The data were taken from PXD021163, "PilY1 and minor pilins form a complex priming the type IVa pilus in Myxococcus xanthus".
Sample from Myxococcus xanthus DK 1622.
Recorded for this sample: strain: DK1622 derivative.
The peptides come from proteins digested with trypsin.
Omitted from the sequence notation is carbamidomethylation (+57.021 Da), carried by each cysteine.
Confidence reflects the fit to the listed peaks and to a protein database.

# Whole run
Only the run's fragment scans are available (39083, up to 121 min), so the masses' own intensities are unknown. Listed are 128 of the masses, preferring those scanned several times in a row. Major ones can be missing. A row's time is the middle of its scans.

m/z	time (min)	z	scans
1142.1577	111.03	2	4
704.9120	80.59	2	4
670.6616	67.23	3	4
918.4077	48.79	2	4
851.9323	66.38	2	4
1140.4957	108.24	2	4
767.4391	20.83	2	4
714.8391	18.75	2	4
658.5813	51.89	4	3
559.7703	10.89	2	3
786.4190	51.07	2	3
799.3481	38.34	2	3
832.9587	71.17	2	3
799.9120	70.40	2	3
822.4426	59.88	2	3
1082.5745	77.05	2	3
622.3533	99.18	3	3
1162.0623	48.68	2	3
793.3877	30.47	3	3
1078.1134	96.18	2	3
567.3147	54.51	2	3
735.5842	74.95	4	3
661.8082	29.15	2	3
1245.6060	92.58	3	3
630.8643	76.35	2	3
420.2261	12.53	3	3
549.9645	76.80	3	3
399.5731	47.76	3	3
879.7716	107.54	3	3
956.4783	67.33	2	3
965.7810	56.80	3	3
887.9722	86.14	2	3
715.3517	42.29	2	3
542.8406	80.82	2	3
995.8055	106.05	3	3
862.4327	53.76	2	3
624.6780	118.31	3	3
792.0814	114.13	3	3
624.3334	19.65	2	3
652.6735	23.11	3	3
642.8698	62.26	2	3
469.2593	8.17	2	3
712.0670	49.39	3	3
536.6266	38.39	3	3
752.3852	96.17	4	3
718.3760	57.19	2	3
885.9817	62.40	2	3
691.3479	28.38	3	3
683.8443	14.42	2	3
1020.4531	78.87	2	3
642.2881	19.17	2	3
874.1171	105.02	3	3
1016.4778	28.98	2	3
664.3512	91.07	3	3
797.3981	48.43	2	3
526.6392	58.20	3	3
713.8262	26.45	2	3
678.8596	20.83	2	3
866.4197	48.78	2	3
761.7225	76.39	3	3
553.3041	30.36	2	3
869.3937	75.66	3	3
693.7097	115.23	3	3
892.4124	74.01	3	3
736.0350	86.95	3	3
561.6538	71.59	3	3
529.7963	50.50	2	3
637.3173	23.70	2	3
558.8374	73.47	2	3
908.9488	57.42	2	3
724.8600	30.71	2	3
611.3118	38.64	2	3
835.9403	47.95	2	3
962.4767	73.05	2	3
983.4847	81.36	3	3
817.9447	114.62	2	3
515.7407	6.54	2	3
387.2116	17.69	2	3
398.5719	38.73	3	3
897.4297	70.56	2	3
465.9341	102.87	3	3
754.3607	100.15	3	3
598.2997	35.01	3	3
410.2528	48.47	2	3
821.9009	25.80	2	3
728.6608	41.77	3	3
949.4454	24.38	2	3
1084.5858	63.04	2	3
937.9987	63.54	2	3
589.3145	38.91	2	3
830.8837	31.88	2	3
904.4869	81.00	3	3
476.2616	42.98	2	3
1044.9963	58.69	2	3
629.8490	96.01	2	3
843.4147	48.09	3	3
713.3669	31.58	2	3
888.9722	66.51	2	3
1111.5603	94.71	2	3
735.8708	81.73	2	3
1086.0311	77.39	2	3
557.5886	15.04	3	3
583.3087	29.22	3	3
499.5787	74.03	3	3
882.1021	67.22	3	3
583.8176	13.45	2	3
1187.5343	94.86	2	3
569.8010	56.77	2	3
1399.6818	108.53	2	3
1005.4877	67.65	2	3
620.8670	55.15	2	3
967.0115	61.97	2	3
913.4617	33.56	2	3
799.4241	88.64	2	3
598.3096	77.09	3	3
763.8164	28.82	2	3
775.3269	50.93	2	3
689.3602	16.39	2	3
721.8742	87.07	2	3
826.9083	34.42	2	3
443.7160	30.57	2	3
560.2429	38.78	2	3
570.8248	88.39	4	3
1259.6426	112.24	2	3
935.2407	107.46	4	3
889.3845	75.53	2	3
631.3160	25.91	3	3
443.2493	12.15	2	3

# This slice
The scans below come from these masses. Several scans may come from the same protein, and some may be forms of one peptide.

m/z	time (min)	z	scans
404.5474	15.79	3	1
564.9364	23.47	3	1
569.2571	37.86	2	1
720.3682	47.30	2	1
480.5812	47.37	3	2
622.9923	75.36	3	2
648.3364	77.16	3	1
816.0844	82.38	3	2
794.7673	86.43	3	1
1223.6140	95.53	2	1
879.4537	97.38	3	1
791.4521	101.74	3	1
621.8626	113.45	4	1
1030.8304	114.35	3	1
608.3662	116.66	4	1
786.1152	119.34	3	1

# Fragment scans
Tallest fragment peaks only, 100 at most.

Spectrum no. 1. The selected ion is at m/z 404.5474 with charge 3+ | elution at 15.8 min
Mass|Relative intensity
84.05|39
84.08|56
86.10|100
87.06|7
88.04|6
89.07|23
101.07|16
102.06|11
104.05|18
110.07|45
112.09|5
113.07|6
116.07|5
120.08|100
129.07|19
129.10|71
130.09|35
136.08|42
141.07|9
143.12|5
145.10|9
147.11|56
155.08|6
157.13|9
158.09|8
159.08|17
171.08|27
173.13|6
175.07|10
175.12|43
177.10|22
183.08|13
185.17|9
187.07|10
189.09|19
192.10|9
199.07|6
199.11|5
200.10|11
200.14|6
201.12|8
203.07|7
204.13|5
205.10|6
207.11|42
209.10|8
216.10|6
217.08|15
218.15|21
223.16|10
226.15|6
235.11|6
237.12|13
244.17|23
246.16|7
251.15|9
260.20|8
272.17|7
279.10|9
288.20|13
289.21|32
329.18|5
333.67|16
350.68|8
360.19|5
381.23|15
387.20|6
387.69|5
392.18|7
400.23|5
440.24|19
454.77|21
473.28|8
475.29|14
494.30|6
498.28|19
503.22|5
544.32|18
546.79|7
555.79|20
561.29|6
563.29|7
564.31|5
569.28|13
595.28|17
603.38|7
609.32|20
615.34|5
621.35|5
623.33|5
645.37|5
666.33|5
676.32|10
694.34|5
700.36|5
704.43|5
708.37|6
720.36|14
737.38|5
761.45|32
Sequence: TDSFGTKSQLK
Certainty: secure
Close rivals: nothing close
Matched peaks:
86.10  imm L/I
120.08  imm F
129.10  y1-H2O
147.11  y1
84.08  imm K-NH3
84.05  imm Q-NH3
130.09  y1-NH3
761.45  y7
454.77  y8(2+)
555.79  y10(2+)
189.09  a2
498.28  y9(2+)
101.07  imm Q
381.23  y7(2+)
217.08  b2
475.29  y4
260.20  y2
603.38  y5
546.79  y10-H2O(2+)
88.04  imm D
199.07  b2-H2O
704.43  y6
329.18  int. SQL

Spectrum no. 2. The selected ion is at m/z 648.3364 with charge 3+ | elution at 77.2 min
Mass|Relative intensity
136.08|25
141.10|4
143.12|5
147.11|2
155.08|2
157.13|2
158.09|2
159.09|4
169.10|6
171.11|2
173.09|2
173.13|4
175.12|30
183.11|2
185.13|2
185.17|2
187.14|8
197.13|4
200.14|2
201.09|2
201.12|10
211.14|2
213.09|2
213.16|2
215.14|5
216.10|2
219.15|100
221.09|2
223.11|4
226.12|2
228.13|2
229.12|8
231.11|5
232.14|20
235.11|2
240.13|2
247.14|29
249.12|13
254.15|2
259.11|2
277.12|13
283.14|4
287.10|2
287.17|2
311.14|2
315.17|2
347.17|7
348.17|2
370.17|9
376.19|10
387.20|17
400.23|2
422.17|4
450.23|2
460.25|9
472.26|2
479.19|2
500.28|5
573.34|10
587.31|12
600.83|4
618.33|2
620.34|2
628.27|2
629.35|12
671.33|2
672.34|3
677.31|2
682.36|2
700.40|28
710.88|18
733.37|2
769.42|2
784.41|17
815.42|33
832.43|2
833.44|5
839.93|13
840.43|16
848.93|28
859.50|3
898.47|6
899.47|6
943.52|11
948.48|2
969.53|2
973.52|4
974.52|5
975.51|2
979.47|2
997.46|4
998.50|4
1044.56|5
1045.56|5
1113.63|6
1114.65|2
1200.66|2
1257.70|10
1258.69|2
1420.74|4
Sequence: FVEFYGSGLKN(+0.98)LSLPDR
Certainty: secure
Close rivals: nothing close
Matched peaks:
219.15  a2
815.42  y7
175.12  y1
247.14  b2
700.40  y6
848.93  y15(2+)
136.08  imm Y
710.88  y13(2+)
387.20  y3
784.41  y14(2+)
840.43  y15-H2O(2+)+i
249.12  int. EF-CO
839.93  y15-H2O(2+)
277.12  int. EF
587.31  y5
629.35  y12(2+)
943.52  y8
376.19  b3
201.12  int. LS
370.17  y3-NH3
229.12  int. VE
898.47  y16(2+)
1113.63  y10
143.12  int. GL-CO
500.28  y4
1420.74  y13
283.14  int. FY-CO
600.83  y11(2+)
173.13  int. LS-CO
259.11  int. EF-H2O
211.14  int. LP
213.09  int. PD
158.09  y1-NH3
620.34  y12-H2O(2+)
171.11  int. GL
1200.66  y11
472.26  y8(2+)
311.14  int. FY
183.11  int. LS-H2O
221.09  int. YG
315.17  int. GSGL

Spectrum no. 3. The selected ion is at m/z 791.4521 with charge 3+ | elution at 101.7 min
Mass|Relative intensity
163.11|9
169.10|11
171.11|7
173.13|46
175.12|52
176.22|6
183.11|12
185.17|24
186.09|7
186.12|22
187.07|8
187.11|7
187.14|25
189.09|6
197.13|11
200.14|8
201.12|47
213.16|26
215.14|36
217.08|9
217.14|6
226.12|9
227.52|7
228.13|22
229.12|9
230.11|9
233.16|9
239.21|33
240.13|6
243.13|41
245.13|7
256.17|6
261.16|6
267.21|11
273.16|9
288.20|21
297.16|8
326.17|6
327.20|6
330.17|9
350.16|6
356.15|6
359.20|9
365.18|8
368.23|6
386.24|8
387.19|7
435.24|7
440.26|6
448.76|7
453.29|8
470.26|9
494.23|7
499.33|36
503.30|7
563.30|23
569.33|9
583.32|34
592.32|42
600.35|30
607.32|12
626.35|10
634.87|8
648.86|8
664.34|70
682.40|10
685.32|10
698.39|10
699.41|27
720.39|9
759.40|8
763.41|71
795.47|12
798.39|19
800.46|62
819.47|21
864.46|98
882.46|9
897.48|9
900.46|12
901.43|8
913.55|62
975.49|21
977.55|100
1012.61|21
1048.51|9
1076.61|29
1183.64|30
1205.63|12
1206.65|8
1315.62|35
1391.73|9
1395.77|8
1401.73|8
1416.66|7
Sequence: LSGKLPAGATATDLVLTVTQM(+15.99)LR
Certainty: probable
Close rivals: nothing close
Matched peaks:
977.55  y8
864.46  y7
763.41  y6
664.34  y5
800.46  y7-CH4SO
913.55  y8-CH4SO
175.12  y1
201.12  b2
173.13  a2
592.32  b13(2+)
499.33  b5
215.14  int. LT
583.32  b13-H2O(2+)
600.35  y5-CH4SO
1183.64  b13
1076.61  y9
699.41  y6-CH4SO
213.16  int. LV
187.14  int. LT-CO
185.17  int. LV-CO
563.30  y4
186.12  int. GK
1012.61  y9-CH4SO
288.20  y2
795.47  b9
183.11  b2-H2O
169.10  int. PA
197.13  int. LT-H2O
698.39  b15(2+)
217.08  int. TD
226.12  int. PAG
273.16  int. SGK
230.11  int. TQ
229.12  int. DL
330.17  int. TDL
386.24  b4
1395.77  b15
297.16  int. PAGA
648.86  b14(2+)
435.24  y3
448.76  b10(2+)
368.23  b4-H2O
189.09  int. TD-CO
440.26  b10-NH3(2+)
240.13  b3-H2O

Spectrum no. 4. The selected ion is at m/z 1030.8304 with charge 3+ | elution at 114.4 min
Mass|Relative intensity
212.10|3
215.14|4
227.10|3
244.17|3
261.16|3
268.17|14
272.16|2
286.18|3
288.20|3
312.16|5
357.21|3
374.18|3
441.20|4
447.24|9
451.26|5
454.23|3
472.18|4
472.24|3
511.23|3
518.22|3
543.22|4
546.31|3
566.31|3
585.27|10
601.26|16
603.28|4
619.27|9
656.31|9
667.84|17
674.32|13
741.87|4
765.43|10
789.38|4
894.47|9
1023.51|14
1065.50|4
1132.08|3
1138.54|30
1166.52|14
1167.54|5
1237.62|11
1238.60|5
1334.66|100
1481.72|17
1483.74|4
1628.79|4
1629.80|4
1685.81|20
Sequence: ATIAN(+0.98)MAPEYGATIGFFPVDEESLNYLR
Certainty: secure
Close rivals: nothing close
Matched peaks:
1334.66  y11
1138.54  y9
1685.81  y14
1481.72  y12
667.84  y11(2+)
268.17  b3-H2O
1023.51  y8
674.32  b7
1237.62  y10
765.43  y6
585.27  b6-H2O
619.27  int. PEYGAT
656.31  b7-H2O
894.47  y7
451.26  y3
312.16  int. PVD
1629.80  y13+i
441.20  int. PVDE
215.14  int. TI
603.28  b6
1628.79  y13
227.10  int. PE
286.18  b3
518.22  int. PEYGA
357.21  b4
472.24  b5
288.20  y2
454.23  b5-H2O
272.16  int. TIG

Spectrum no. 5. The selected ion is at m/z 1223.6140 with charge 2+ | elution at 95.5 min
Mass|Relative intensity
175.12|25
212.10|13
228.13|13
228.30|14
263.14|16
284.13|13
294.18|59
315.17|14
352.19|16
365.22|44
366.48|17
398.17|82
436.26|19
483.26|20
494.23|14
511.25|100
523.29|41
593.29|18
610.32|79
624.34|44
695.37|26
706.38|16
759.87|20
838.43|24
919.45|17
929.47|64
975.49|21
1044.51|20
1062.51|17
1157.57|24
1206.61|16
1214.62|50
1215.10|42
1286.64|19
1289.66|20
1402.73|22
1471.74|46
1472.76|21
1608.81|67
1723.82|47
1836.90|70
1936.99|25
Sequence: NPADLVIDHSVQIDSFATSAAFK
Certainty: secure
Close rivals: nothing close
Matched peaks:
511.25  b5
398.17  b4
610.32  b6
1836.90  y17
1608.81  y15
929.47  y9
294.18  y2
1214.62  precursor-H2O(2+)
1723.82  y16
1471.74  y14
365.22  y3
624.34  y6
1215.10  precursor-NH3(2+)
523.29  y5
695.37  y7
1157.57  y11
838.43  b8
1402.73  b13
975.49  b9
483.26  a5
1289.66  b12
1044.51  y10
436.26  y4
593.29  b6-NH3
1062.51  b10
706.38  b7-NH3
315.17  int. SVQ
494.23  b5-NH3
228.13  int. VQ
212.10  b2
284.13  int. PAD

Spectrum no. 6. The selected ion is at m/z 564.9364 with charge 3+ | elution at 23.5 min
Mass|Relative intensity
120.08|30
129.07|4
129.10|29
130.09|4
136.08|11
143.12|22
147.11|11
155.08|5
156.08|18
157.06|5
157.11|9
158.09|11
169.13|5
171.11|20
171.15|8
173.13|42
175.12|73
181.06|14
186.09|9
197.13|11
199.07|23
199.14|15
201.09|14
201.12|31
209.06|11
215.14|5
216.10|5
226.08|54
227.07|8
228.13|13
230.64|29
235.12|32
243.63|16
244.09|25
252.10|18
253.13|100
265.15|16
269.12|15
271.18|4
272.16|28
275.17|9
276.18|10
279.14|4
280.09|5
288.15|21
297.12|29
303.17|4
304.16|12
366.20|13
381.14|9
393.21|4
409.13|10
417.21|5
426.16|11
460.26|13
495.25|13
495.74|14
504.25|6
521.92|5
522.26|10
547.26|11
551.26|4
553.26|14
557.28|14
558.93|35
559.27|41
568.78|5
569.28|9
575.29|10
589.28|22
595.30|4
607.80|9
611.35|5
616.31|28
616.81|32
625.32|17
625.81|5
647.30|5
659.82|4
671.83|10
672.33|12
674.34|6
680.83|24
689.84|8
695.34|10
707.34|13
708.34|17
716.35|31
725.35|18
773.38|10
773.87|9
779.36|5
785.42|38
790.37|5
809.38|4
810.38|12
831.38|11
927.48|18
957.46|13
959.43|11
Sequence: ENAELEFERN(+0.98)RER
Certainty: secure
Close rivals: nothing close
Matched peaks:
175.12  y1
226.08  b2-H2O
559.27  precursor-NH3(3+)
558.93  precursor-H2O(3+)
616.81  y9-H2O(2+)+i
716.35  y11-H2O(2+)
120.08  imm F
230.64  y3(2+)
297.12  b3-H2O
616.31  y9-H2O(2+)
244.09  b2
680.83  y10-H2O(2+)
288.15  y4(2+)
725.35  y11(2+)
625.32  y9(2+)
495.74  y7-NH3(2+)
201.09  int. AE
557.28  y4-H2O
460.26  y3
366.20  y5(2+)
495.25  y7-H2O(2+)
304.16  y2
158.09  y1-NH3
426.16  b4-H2O
575.29  y4
773.38  y12-H2O(2+)
773.87  y12-NH3(2+)
186.09  int. NA
157.11  y1-H2O
689.84  y10(2+)
227.07  b2-NH3
504.25  y7(2+)
568.78  y8(2+)
216.10  a2
279.14  y4-H2O(2+)

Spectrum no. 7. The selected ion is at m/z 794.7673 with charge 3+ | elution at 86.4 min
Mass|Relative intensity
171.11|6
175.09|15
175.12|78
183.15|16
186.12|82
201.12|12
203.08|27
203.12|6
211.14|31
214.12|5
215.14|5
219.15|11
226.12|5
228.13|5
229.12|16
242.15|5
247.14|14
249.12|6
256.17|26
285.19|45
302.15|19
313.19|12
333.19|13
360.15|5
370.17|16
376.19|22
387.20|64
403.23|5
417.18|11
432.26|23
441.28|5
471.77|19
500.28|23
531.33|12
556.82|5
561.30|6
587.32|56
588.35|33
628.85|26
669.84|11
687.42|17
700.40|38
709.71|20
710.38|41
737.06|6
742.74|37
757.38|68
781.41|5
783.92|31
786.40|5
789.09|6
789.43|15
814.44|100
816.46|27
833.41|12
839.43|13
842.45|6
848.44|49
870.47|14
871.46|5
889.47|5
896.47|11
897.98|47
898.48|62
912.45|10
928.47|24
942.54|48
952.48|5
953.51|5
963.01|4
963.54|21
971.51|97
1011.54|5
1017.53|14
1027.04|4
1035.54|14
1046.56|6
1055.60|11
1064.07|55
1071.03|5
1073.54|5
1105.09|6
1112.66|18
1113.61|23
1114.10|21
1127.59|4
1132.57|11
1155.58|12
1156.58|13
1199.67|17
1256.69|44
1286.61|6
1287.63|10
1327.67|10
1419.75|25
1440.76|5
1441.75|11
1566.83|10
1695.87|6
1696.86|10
Relative to scan 2, this peptide measures about 439.29 Da heavier. Recurring here: scan 2's y1, y3, y4, y5 and y6.
Sequence: GVVGKFVEFYGSGLKNLSLPDR
Certainty: secure
Close rivals: nothing close
Matched peaks:
814.44  y7
971.51  y17(2+)
186.12  int. GK
175.12  y1
387.20  y3
898.48  y16(2+)+i
587.32  y5
1064.07  y19(2+)
848.44  y15(2+)
942.54  y8
897.98  y16(2+)
285.19  a4
1256.69  y12
710.38  y13(2+)
700.40  y6
742.74  y20(3+)
588.35  b6
783.92  y14(2+)
211.14  int. LP
816.46  b8
628.85  y12(2+)
256.17  b3
1419.75  y13
432.26  int. VGKF
500.28  y4
1113.61  y20(2+)
376.19  int. FVE
963.54  b9
709.71  y19(3+)
471.77  y8(2+)
687.42  b7
1199.67  y11
183.15  int. LP-CO
229.12  int. VE
370.17  y3-NH3
789.43  precursor-NH3(3+)+i
1035.54  y18(2+)
247.14  int. FV
839.43  y15-H2O(2+)
333.19  int. GKF
201.12  int. LS
313.19  b4
219.15  int. FV-CO
1327.67  b13
1696.86  y15+i
1566.83  y14
1695.87  y15
1105.09  y20-NH3(2+)
171.11  int. GL
789.09  precursor-NH3(3+)
228.13  int. NL
441.28  b5
889.47  y16-NH3(2+)
1440.76  b14
556.82  y10(2+)
1027.04  y18-NH3(2+)

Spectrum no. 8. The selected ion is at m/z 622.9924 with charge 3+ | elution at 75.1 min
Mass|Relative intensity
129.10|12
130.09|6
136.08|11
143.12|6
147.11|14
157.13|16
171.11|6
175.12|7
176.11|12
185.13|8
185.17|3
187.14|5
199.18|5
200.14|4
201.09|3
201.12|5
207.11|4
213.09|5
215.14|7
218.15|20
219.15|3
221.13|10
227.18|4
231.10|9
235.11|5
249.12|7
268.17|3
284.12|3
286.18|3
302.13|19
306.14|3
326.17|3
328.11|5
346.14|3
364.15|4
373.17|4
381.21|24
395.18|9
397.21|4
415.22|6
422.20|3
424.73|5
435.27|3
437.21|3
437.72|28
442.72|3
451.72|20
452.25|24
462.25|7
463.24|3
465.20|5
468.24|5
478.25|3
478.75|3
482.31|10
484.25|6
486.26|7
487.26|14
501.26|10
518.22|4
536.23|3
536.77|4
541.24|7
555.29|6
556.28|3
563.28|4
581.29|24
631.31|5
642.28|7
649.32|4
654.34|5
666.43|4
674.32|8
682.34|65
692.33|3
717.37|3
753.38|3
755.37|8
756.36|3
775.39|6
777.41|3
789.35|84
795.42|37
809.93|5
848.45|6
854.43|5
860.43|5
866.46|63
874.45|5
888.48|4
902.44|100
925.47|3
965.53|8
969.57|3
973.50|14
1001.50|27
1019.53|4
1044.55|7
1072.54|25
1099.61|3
Sequence: FTGRPDDLVALTEAYAK
Certainty: secure
Close rivals: nothing close
Matched peaks:
902.44  b8
789.35  b7
682.34  y6
866.46  y8
795.42  y7
1001.50  b9
1072.54  b10
452.25  y4
381.21  y3
581.29  y5
451.72  b8(2+)
218.15  y2
302.13  int. TEA
157.13  int. AL-CO
147.11  y1
129.10  y1-H2O
136.08  imm Y
221.13  a2
501.26  b9(2+)
231.10  int. TE
395.18  b7(2+)
674.32  b6
185.13  int. AL
965.53  y9
462.25  b4
215.14  int. LT
1044.55  a10
249.12  b2
848.45  y8-H2O
130.09  y1-NH3
415.22  int. ALTE
171.11  int. VA
143.12  int. VA-CO
235.11  int. AY
809.93  y15(2+)
424.73  y8-H2O(2+)
213.09  int. PD
465.20  int. TEAY
874.45  a8
187.14  int. LT-CO
328.11  int. PDD
201.12  y2-NH3
536.77  b10(2+)
200.14  y2-H2O
207.11  int. AY-CO
563.28  y5-H2O
364.15  int. EAY
442.72  b8-H2O(2+)
201.09  int. EA
268.17  int. ALT-H2O
346.14  int. EAY-H2O
777.41  y7-H2O
284.12  int. TEA-H2O
286.18  int. ALT
306.14  b3

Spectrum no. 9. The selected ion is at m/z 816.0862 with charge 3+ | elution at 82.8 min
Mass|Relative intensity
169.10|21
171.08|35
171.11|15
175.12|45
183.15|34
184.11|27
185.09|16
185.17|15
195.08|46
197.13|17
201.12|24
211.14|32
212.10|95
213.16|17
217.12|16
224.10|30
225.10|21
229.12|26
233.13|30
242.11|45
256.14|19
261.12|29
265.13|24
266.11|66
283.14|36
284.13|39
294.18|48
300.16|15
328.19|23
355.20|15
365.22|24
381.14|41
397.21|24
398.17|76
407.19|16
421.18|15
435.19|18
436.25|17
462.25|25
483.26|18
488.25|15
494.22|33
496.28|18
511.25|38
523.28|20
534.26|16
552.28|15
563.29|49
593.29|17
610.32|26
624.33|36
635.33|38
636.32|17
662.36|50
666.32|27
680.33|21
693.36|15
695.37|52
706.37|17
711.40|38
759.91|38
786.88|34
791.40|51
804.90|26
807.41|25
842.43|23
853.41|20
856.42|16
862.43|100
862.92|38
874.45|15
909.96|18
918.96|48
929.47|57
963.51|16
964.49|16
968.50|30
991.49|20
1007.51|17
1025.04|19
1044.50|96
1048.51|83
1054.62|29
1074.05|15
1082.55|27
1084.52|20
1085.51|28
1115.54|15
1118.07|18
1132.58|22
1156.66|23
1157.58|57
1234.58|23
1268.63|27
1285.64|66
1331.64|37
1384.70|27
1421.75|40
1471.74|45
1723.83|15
The same neutral mass as scan 5, at another charge, but 13 min earlier. Recurring here: scan 5's y5, y6, y7, y9, y10, y11, y14 and y16.
Sequence: NPADLVIDHSVQIDSFATSAAFK
Certainty: probable
Close rivals: nothing close
Matched peaks:
1044.50  y10
212.10  b2
398.17  b4
266.11  b3-NH3
1285.64  y12
1157.58  y11
929.47  y9
695.37  y7
918.96  y17(2+)
294.18  y2
195.08  b2-NH3
1471.74  y14
381.14  b4-NH3
284.13  int. PAD
511.25  b5
283.14  b3
624.33  y6
494.22  b5-NH3
968.50  y18(2+)
184.11  a2
1384.70  y13
1082.55  y20(2+)
229.12  int. DL
610.32  b6
804.90  y15(2+)
365.22  y3
201.12  int. DL-CO
265.13  b3-H2O
397.21  int. PADL
328.19  int. DLV
225.10  int. HS
169.10  int. PA
853.41  y16-H2O(2+)
523.28  y5
1025.04  y19(2+)
909.96  y17-H2O(2+)
1118.07  y21(2+)
496.28  int. PADLV
483.26  a5
593.29  b6-NH3
436.25  y4
636.32  b12-H2O(2+)
213.16  int. LV
407.19  int. SFAT
693.36  b13-NH3(2+)
185.17  int. LV-CO
300.16  int. ADL
1723.83  y16
488.25  b9(2+)

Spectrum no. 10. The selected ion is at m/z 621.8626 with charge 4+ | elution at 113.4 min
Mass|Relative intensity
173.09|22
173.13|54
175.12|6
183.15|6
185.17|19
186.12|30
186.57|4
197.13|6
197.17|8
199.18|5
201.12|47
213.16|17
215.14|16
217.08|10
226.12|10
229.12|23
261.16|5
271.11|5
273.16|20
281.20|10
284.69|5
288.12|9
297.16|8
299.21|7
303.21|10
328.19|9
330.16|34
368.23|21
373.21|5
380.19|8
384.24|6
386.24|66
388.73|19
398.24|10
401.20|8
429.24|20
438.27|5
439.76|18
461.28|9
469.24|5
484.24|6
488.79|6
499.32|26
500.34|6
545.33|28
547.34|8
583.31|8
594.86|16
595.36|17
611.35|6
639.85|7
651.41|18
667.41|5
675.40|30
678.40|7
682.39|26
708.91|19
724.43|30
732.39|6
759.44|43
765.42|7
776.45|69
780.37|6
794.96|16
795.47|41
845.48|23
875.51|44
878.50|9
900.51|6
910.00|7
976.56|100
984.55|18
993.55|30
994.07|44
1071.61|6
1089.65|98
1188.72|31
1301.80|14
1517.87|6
Relative to scan 3, the neutral mass is about 112.09 Da heavier. The peaks in common include scan 3's b2, b4, b5 and b9. Moved by the same mass: scan 3's y3 to 547.34 (y4 here), y4 to 675.40 (y5 here), y5 to 776.45 (y6 here), y6 to 875.51 (y7 here), y7 to 976.56 (y8 here).
Sequence: LSGKLPAGATATDLVLTVTQMLRK
Certainty: secure
Close rivals: nothing close
Matched peaks:
976.56  y8
1089.65  y9
776.45  y6
386.24  b4
173.13  a2
201.12  b2
875.51  y7
759.44  y13(2+)
795.47  b9
330.16  int. TDL
1188.72  y10
675.40  y5
993.55  y19(2+)
724.43  b8
186.12  int. GK
545.33  y9(2+)
499.32  b5
229.12  int. DL
845.48  y15(2+)
173.09  int. AT
368.23  b4-H2O
429.24  int. TDLV
273.16  int. SGK
388.73  y6(2+)
708.91  y12(2+)
185.17  int. LV-CO
651.41  y11(2+)
984.55  y19-H2O(2+)
439.76  b10-H2O(2+)
213.16  int. LV
794.96  y14(2+)
594.86  y10(2+)
215.14  int. LT
1301.80  y11
398.24  b9(2+)
217.08  int. TD
303.21  y2
226.12  int. PAG
288.12  int. ATD
328.19  int. DLV
297.16  int. PAGA
547.34  y4
401.20  int. ATDL
583.31  b13-H2O(2+)
299.21  int. GKL
639.85  b14-H2O(2+)
197.13  int. LT-H2O
1517.87  y13
900.51  y17-H2O(2+)
488.79  y8(2+)
667.41  b7
438.27  y7(2+)
469.24  int. PAGATA

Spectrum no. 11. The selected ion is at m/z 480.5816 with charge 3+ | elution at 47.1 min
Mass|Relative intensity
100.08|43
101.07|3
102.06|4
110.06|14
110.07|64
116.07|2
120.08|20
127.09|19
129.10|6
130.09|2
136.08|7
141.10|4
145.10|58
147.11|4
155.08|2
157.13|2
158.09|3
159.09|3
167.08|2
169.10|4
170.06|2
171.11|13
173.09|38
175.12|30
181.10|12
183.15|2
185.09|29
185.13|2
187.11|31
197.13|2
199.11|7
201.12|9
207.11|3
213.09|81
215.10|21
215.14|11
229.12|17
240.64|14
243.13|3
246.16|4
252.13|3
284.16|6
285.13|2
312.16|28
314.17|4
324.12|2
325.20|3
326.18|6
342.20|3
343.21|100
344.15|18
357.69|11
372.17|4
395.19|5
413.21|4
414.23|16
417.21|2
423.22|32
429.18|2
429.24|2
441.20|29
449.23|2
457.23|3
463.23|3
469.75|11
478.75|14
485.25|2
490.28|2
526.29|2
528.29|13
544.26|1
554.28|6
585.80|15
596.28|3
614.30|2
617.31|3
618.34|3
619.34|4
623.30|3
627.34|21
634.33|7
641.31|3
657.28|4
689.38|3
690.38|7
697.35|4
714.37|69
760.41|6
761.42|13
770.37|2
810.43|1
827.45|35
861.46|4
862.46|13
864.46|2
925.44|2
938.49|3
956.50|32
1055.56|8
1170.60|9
Sequence: ATPDVEISFHPAR
Certainty: secure
Close rivals: nothing close
Matched peaks:
343.21  y3
213.09  int. PD
714.37  y6
110.07  imm H
145.10  a2
173.09  b2
827.45  y7
956.50  y8
423.22  y11(3+)
187.11  int. DV-CO
175.12  y1
441.20  int. PDVE
185.09  int. PD-CO
312.16  int. PDV
215.10  int. DV
627.34  y5
120.08  imm F
344.15  int. DVE
229.12  int. VE
414.23  y7(2+)
585.80  y10(2+)
240.64  y4(2+)
478.75  y8(2+)
171.11  int. TP-CO
181.10  int. TP-H2O
215.14  int. EI-CO
469.75  y8-H2O(2+)
357.69  y6(2+)
1170.60  y10
201.12  int. IS
1055.56  y9
634.33  y11(2+)
199.11  int. TP
326.18  y3-NH3
554.28  int. PDVEI
413.21  int. TPDV
169.10  int. PA
246.16  y2
697.35  y6-NH3
141.10  int. PA-CO
372.17  int. SFH
314.17  y5(2+)
102.06  imm E
243.13  int. EI
252.13  b3-H2O
158.09  y1-NH3
938.49  y8-H2O
325.20  y3-H2O
641.31  int. PDVEIS
457.23  int. DVEI
342.20  int. VEI
485.25  int. ISFH
155.08  b2-H2O
285.13  int. FH
429.24  int. VEIS
810.43  y7-NH3

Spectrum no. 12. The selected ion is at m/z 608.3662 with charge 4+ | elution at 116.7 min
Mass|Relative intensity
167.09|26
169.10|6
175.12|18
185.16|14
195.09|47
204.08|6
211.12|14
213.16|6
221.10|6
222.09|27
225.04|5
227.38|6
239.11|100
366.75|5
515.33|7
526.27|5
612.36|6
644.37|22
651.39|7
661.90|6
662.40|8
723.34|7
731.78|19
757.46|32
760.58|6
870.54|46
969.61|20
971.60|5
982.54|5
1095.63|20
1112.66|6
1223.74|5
Sequence: THPAVNRLPFSLKVLLENLLR
Certainty: probable
Close rivals: nothing close
Matched peaks:
239.11  b2
870.54  y7
757.46  y6
644.37  y5
969.61  y8
175.12  y1
211.12  a2
185.16  int. VL-CO
515.33  y4
651.39  int. PAVNRL
169.10  int. PA
221.10  b2-H2O
213.16  int. VL

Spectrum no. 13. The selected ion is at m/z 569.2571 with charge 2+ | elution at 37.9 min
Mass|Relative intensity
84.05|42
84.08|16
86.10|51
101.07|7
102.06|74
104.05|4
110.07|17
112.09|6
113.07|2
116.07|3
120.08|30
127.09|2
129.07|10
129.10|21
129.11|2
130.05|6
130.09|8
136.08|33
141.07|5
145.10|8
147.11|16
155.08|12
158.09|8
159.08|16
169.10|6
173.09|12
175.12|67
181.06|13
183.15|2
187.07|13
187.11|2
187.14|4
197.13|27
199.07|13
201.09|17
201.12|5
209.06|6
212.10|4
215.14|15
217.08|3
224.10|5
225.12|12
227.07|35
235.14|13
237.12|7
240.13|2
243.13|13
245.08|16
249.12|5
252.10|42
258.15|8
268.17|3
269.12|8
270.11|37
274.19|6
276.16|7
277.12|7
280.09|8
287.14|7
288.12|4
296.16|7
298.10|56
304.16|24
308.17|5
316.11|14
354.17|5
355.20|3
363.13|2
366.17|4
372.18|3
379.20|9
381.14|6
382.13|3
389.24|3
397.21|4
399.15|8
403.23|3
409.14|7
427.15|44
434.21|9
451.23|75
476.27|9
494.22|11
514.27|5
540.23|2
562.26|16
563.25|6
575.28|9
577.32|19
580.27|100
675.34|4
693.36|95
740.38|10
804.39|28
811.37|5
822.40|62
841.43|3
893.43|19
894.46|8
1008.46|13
Sequence: EN(+0.98)AELEFER
Certainty: secure
Close rivals: nothing close
Matched peaks:
580.27  y4
693.36  y5
451.23  y3
102.06  a1
175.12  y1
822.40  y6
298.10  b3-H2O
86.10  imm L/I
427.15  b4-H2O
84.05  imm E-H2O
227.07  b2-H2O
120.08  imm F
804.39  y6-H2O
304.16  y2
893.43  y7
201.09  int. AE
245.08  b2
562.26  y4-H2O
159.08  int. N(+0.98)A-CO
215.14  int. EL-CO
316.11  b3
187.07  int. N(+0.98)A
243.13  int. EL
1008.46  y8
225.12  int. EL-H2O
173.09  int. AE-CO
434.21  y3-NH3
158.09  y1-NH3
277.12  int. EF
287.14  y2-NH3
112.09  imm R-NH3
249.12  int. EF-CO
354.17  int. ELE-H2O
288.12  a3
675.34  y5-H2O
372.18  int. ELE
217.08  a2
129.11  imm R
540.23  b5-H2O

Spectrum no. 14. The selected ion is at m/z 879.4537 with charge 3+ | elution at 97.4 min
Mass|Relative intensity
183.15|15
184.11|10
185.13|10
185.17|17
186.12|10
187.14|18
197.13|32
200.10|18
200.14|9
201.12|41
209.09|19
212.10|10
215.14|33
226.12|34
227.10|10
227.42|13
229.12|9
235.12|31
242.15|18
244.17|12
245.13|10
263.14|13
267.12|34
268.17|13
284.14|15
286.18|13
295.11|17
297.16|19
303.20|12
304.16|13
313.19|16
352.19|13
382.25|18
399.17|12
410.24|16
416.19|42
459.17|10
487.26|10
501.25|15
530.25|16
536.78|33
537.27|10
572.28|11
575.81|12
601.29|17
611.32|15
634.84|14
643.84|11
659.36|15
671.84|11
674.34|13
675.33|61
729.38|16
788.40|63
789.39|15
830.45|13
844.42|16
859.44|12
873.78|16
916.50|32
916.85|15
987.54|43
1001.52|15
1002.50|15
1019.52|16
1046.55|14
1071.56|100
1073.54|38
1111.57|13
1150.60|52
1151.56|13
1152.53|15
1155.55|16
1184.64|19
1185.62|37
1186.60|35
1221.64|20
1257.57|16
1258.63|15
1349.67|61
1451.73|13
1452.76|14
Compared with scan 8, this peptide measures about 769.38 Da heavier. The peaks in common include that scan's b6, b9, b9(2+) and b10(2+). Moved by the same mass: that scan's y1 to 916.50 (y7 here), y2 to 987.54 (y8 here), y3 to 1150.60 (y9 here), y4 to 1221.64 (y10 here), y6 to 1451.73 (y12 here).
Sequence: FTGRPDDLVALTEAYAKEQGLWR
Certainty: secure
Close rivals: nothing close
Matched peaks:
788.40  y6
1150.60  y9
987.54  y8
1073.54  b20-NH3(2+)
1185.62  b11
536.78  b10(2+)
916.50  y7
1221.64  y10
873.78  precursor-NH3(3+)
1001.52  b9
501.25  b9(2+)
659.36  y5
611.32  y10(2+)
634.84  b12-H2O(2+)
268.17  int. ALT-H2O
1451.73  y12
286.18  int. ALT
674.34  b6
575.81  y9(2+)
859.44  y15-NH3(2+)
643.84  b12(2+)

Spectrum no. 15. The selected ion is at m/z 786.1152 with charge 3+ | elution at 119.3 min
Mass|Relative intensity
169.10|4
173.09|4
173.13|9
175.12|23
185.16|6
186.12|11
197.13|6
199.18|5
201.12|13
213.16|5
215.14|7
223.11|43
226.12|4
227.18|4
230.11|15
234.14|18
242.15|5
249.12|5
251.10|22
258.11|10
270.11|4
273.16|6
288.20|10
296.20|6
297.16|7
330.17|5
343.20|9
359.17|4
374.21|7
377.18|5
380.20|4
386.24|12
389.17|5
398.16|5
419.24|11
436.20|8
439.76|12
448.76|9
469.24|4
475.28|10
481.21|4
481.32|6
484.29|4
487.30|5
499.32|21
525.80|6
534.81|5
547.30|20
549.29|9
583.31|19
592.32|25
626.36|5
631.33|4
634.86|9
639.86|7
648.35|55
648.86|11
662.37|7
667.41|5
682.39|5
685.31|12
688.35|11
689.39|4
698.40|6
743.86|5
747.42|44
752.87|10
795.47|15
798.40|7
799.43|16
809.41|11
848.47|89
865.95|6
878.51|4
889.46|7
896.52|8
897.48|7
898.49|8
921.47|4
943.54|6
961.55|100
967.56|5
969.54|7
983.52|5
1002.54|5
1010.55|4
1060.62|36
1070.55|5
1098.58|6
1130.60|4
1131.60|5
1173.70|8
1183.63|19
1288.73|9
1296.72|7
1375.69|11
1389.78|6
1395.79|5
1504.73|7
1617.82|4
Compared with scan 3, this peptide measures about 16.01 Da lighter. The peaks in common include scan 3's b10(2+), b13, b13(2+), b14(2+), b15, b15(2+), y1 and y2. Shifted by that mass: that scan's y5 to 648.35, y6 to 747.42, y7 to 848.47, y8 to 961.55, y9 to 1060.62.
Sequence: LSGKLPAGATATDLVLTVTQMLR
Certainty: secure
Close rivals: nothing close
Matched peaks:
961.55  y8
848.47  y7
648.35  y5
747.42  y6
1060.62  y9
592.32  b13(2+)
175.12  y1
499.32  b5
547.30  y4
1183.63  b13
583.31  b13-H2O(2+)
795.47  b9
230.11  int. TQ
201.12  b2
386.24  b4
439.76  b10-H2O(2+)
419.24  y3
648.86  b14(2+)
186.12  int. GK
288.20  y2
475.28  b11-H2O(2+)
1288.73  y11
173.13  a2
448.76  b10(2+)
896.52  b10
1173.70  y10
1296.72  b14
639.86  b14-H2O(2+)
297.16  int. PAGA
374.21  y6(2+)
215.14  int. LT
525.80  b12-H2O(2+)
273.16  int. SGK
197.13  int. LT-H2O
943.54  y8-H2O
185.16  int. LV-CO
481.32  b5-H2O
1389.78  y12
698.40  b15(2+)
330.17  int. TDL
213.16  int. LV
967.56  b11
389.17  int. TATD
1395.79  b15
667.41  b7
534.81  b12(2+)
878.51  b10-H2O
173.09  int. AT
689.39  b15-H2O(2+)
226.12  int. PAG
169.10  int. PA
469.24  int. PAGATA

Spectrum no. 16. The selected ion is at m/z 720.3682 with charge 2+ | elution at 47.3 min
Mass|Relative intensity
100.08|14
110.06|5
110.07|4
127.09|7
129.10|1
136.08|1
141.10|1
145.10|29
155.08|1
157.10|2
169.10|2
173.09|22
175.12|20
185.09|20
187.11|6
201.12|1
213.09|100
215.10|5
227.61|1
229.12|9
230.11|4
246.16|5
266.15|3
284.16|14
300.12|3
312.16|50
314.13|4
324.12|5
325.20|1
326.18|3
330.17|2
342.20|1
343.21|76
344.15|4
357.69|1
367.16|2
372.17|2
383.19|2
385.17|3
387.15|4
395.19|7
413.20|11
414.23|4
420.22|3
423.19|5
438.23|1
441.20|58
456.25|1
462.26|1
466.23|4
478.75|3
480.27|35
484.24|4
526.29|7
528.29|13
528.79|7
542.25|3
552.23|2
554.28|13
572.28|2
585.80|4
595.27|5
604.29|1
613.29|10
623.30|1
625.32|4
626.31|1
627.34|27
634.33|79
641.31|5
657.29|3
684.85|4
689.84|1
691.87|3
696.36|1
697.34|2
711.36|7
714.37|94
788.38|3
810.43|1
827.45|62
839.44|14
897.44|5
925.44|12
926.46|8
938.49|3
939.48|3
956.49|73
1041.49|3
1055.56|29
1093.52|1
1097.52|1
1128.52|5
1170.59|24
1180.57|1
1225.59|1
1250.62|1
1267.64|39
The same neutral mass as scan 11, at another charge and at about the same time. Shared peaks include that scan's y7, y7(2+), y8, y8(2+), y9, y10, y10(2+) and y11(2+).
Sequence: ATPDVEISFHPAR
Certainty: secure
Close rivals: nothing close
Matched peaks:
213.09  int. PD
714.37  y6
634.33  y11(2+)
343.21  y3
956.49  y8
827.45  y7
441.20  int. PDVE
312.16  int. PDV
1267.64  y11
480.27  y4
1055.56  y9
145.10  a2
627.34  y5
1170.59  y10
173.09  b2
175.12  y1
185.09  int. PD-CO
554.28  int. PDVEI
413.20  int. TPDV
229.12  int. VE
711.36  precursor-H2O(2+)
187.11  int. DV-CO
215.10  int. DV
641.31  int. PDVEIS
246.16  y2
595.27  b6-H2O
585.80  y10(2+)
466.23  b5-H2O
110.07  imm H
684.85  y12(2+)
344.15  int. DVE
625.32  y11-H2O(2+)
414.23  y7(2+)
484.24  b5
314.13  int. TPD
938.49  y8-H2O
478.75  y8(2+)
326.18  y3-NH3
385.17  b4
367.16  b4-H2O
330.17  int. EIS
372.17  int. SFH
169.10  int. PA
697.34  y6-NH3
357.69  y6(2+)
201.12  int. IS
342.20  int. VEI
1097.52  b10
141.10  int. PA-CO
456.25  a5
810.43  y7-NH3
325.20  y3-H2O
1250.62  y11-NH3
462.26  y4-H2O
696.36  y6-H2O
155.08  b2-H2O

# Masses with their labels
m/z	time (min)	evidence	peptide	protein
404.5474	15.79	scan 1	TDSFGTKSQLK	acnA
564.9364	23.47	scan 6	ENAELEFERN(+0.98)RER	acnA
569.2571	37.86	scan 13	EN(+0.98)AELEFER	acnA
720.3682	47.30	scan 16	ATPDVEISFHPAR	acnA
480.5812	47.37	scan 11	ATPDVEISFHPAR	acnA
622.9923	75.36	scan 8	FTGRPDDLVALTEAYAK	acnA
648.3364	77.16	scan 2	FVEFYGSGLKN(+0.98)LSLPDR	acnA
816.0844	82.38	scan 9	NPADLVIDHSVQIDSFATSAAFK	acnA
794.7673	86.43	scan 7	GVVGKFVEFYGSGLKNLSLPDR	acnA
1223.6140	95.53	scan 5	NPADLVIDHSVQIDSFATSAAFK	acnA
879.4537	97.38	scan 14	FTGRPDDLVALTEAYAKEQGLWR	acnA
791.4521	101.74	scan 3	LSGKLPAGATATDLVLTVTQM(+15.99)LR	acnA
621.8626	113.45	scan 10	LSGKLPAGATATDLVLTVTQMLRK	acnA
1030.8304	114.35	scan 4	ATIAN(+0.98)MAPEYGATIGFFPVDEESLNYLR	acnA
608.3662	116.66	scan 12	THPAVNRLPFSLKVLLENLLR	acnA
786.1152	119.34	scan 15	LSGKLPAGATATDLVLTVTQMLR	acnA

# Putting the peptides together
- Scans 1, 2, 3, 4, 5, 6, 7, 8, 9, 10, 11, 12, 13, 14, 15 and 16: 13 peptides of Aconitate hydratase (acnA, Q1DCK3). These scans cover residues 2-12, 29-49, 71-83, 119-154, 248-271 and 273-345 of its 909 residues.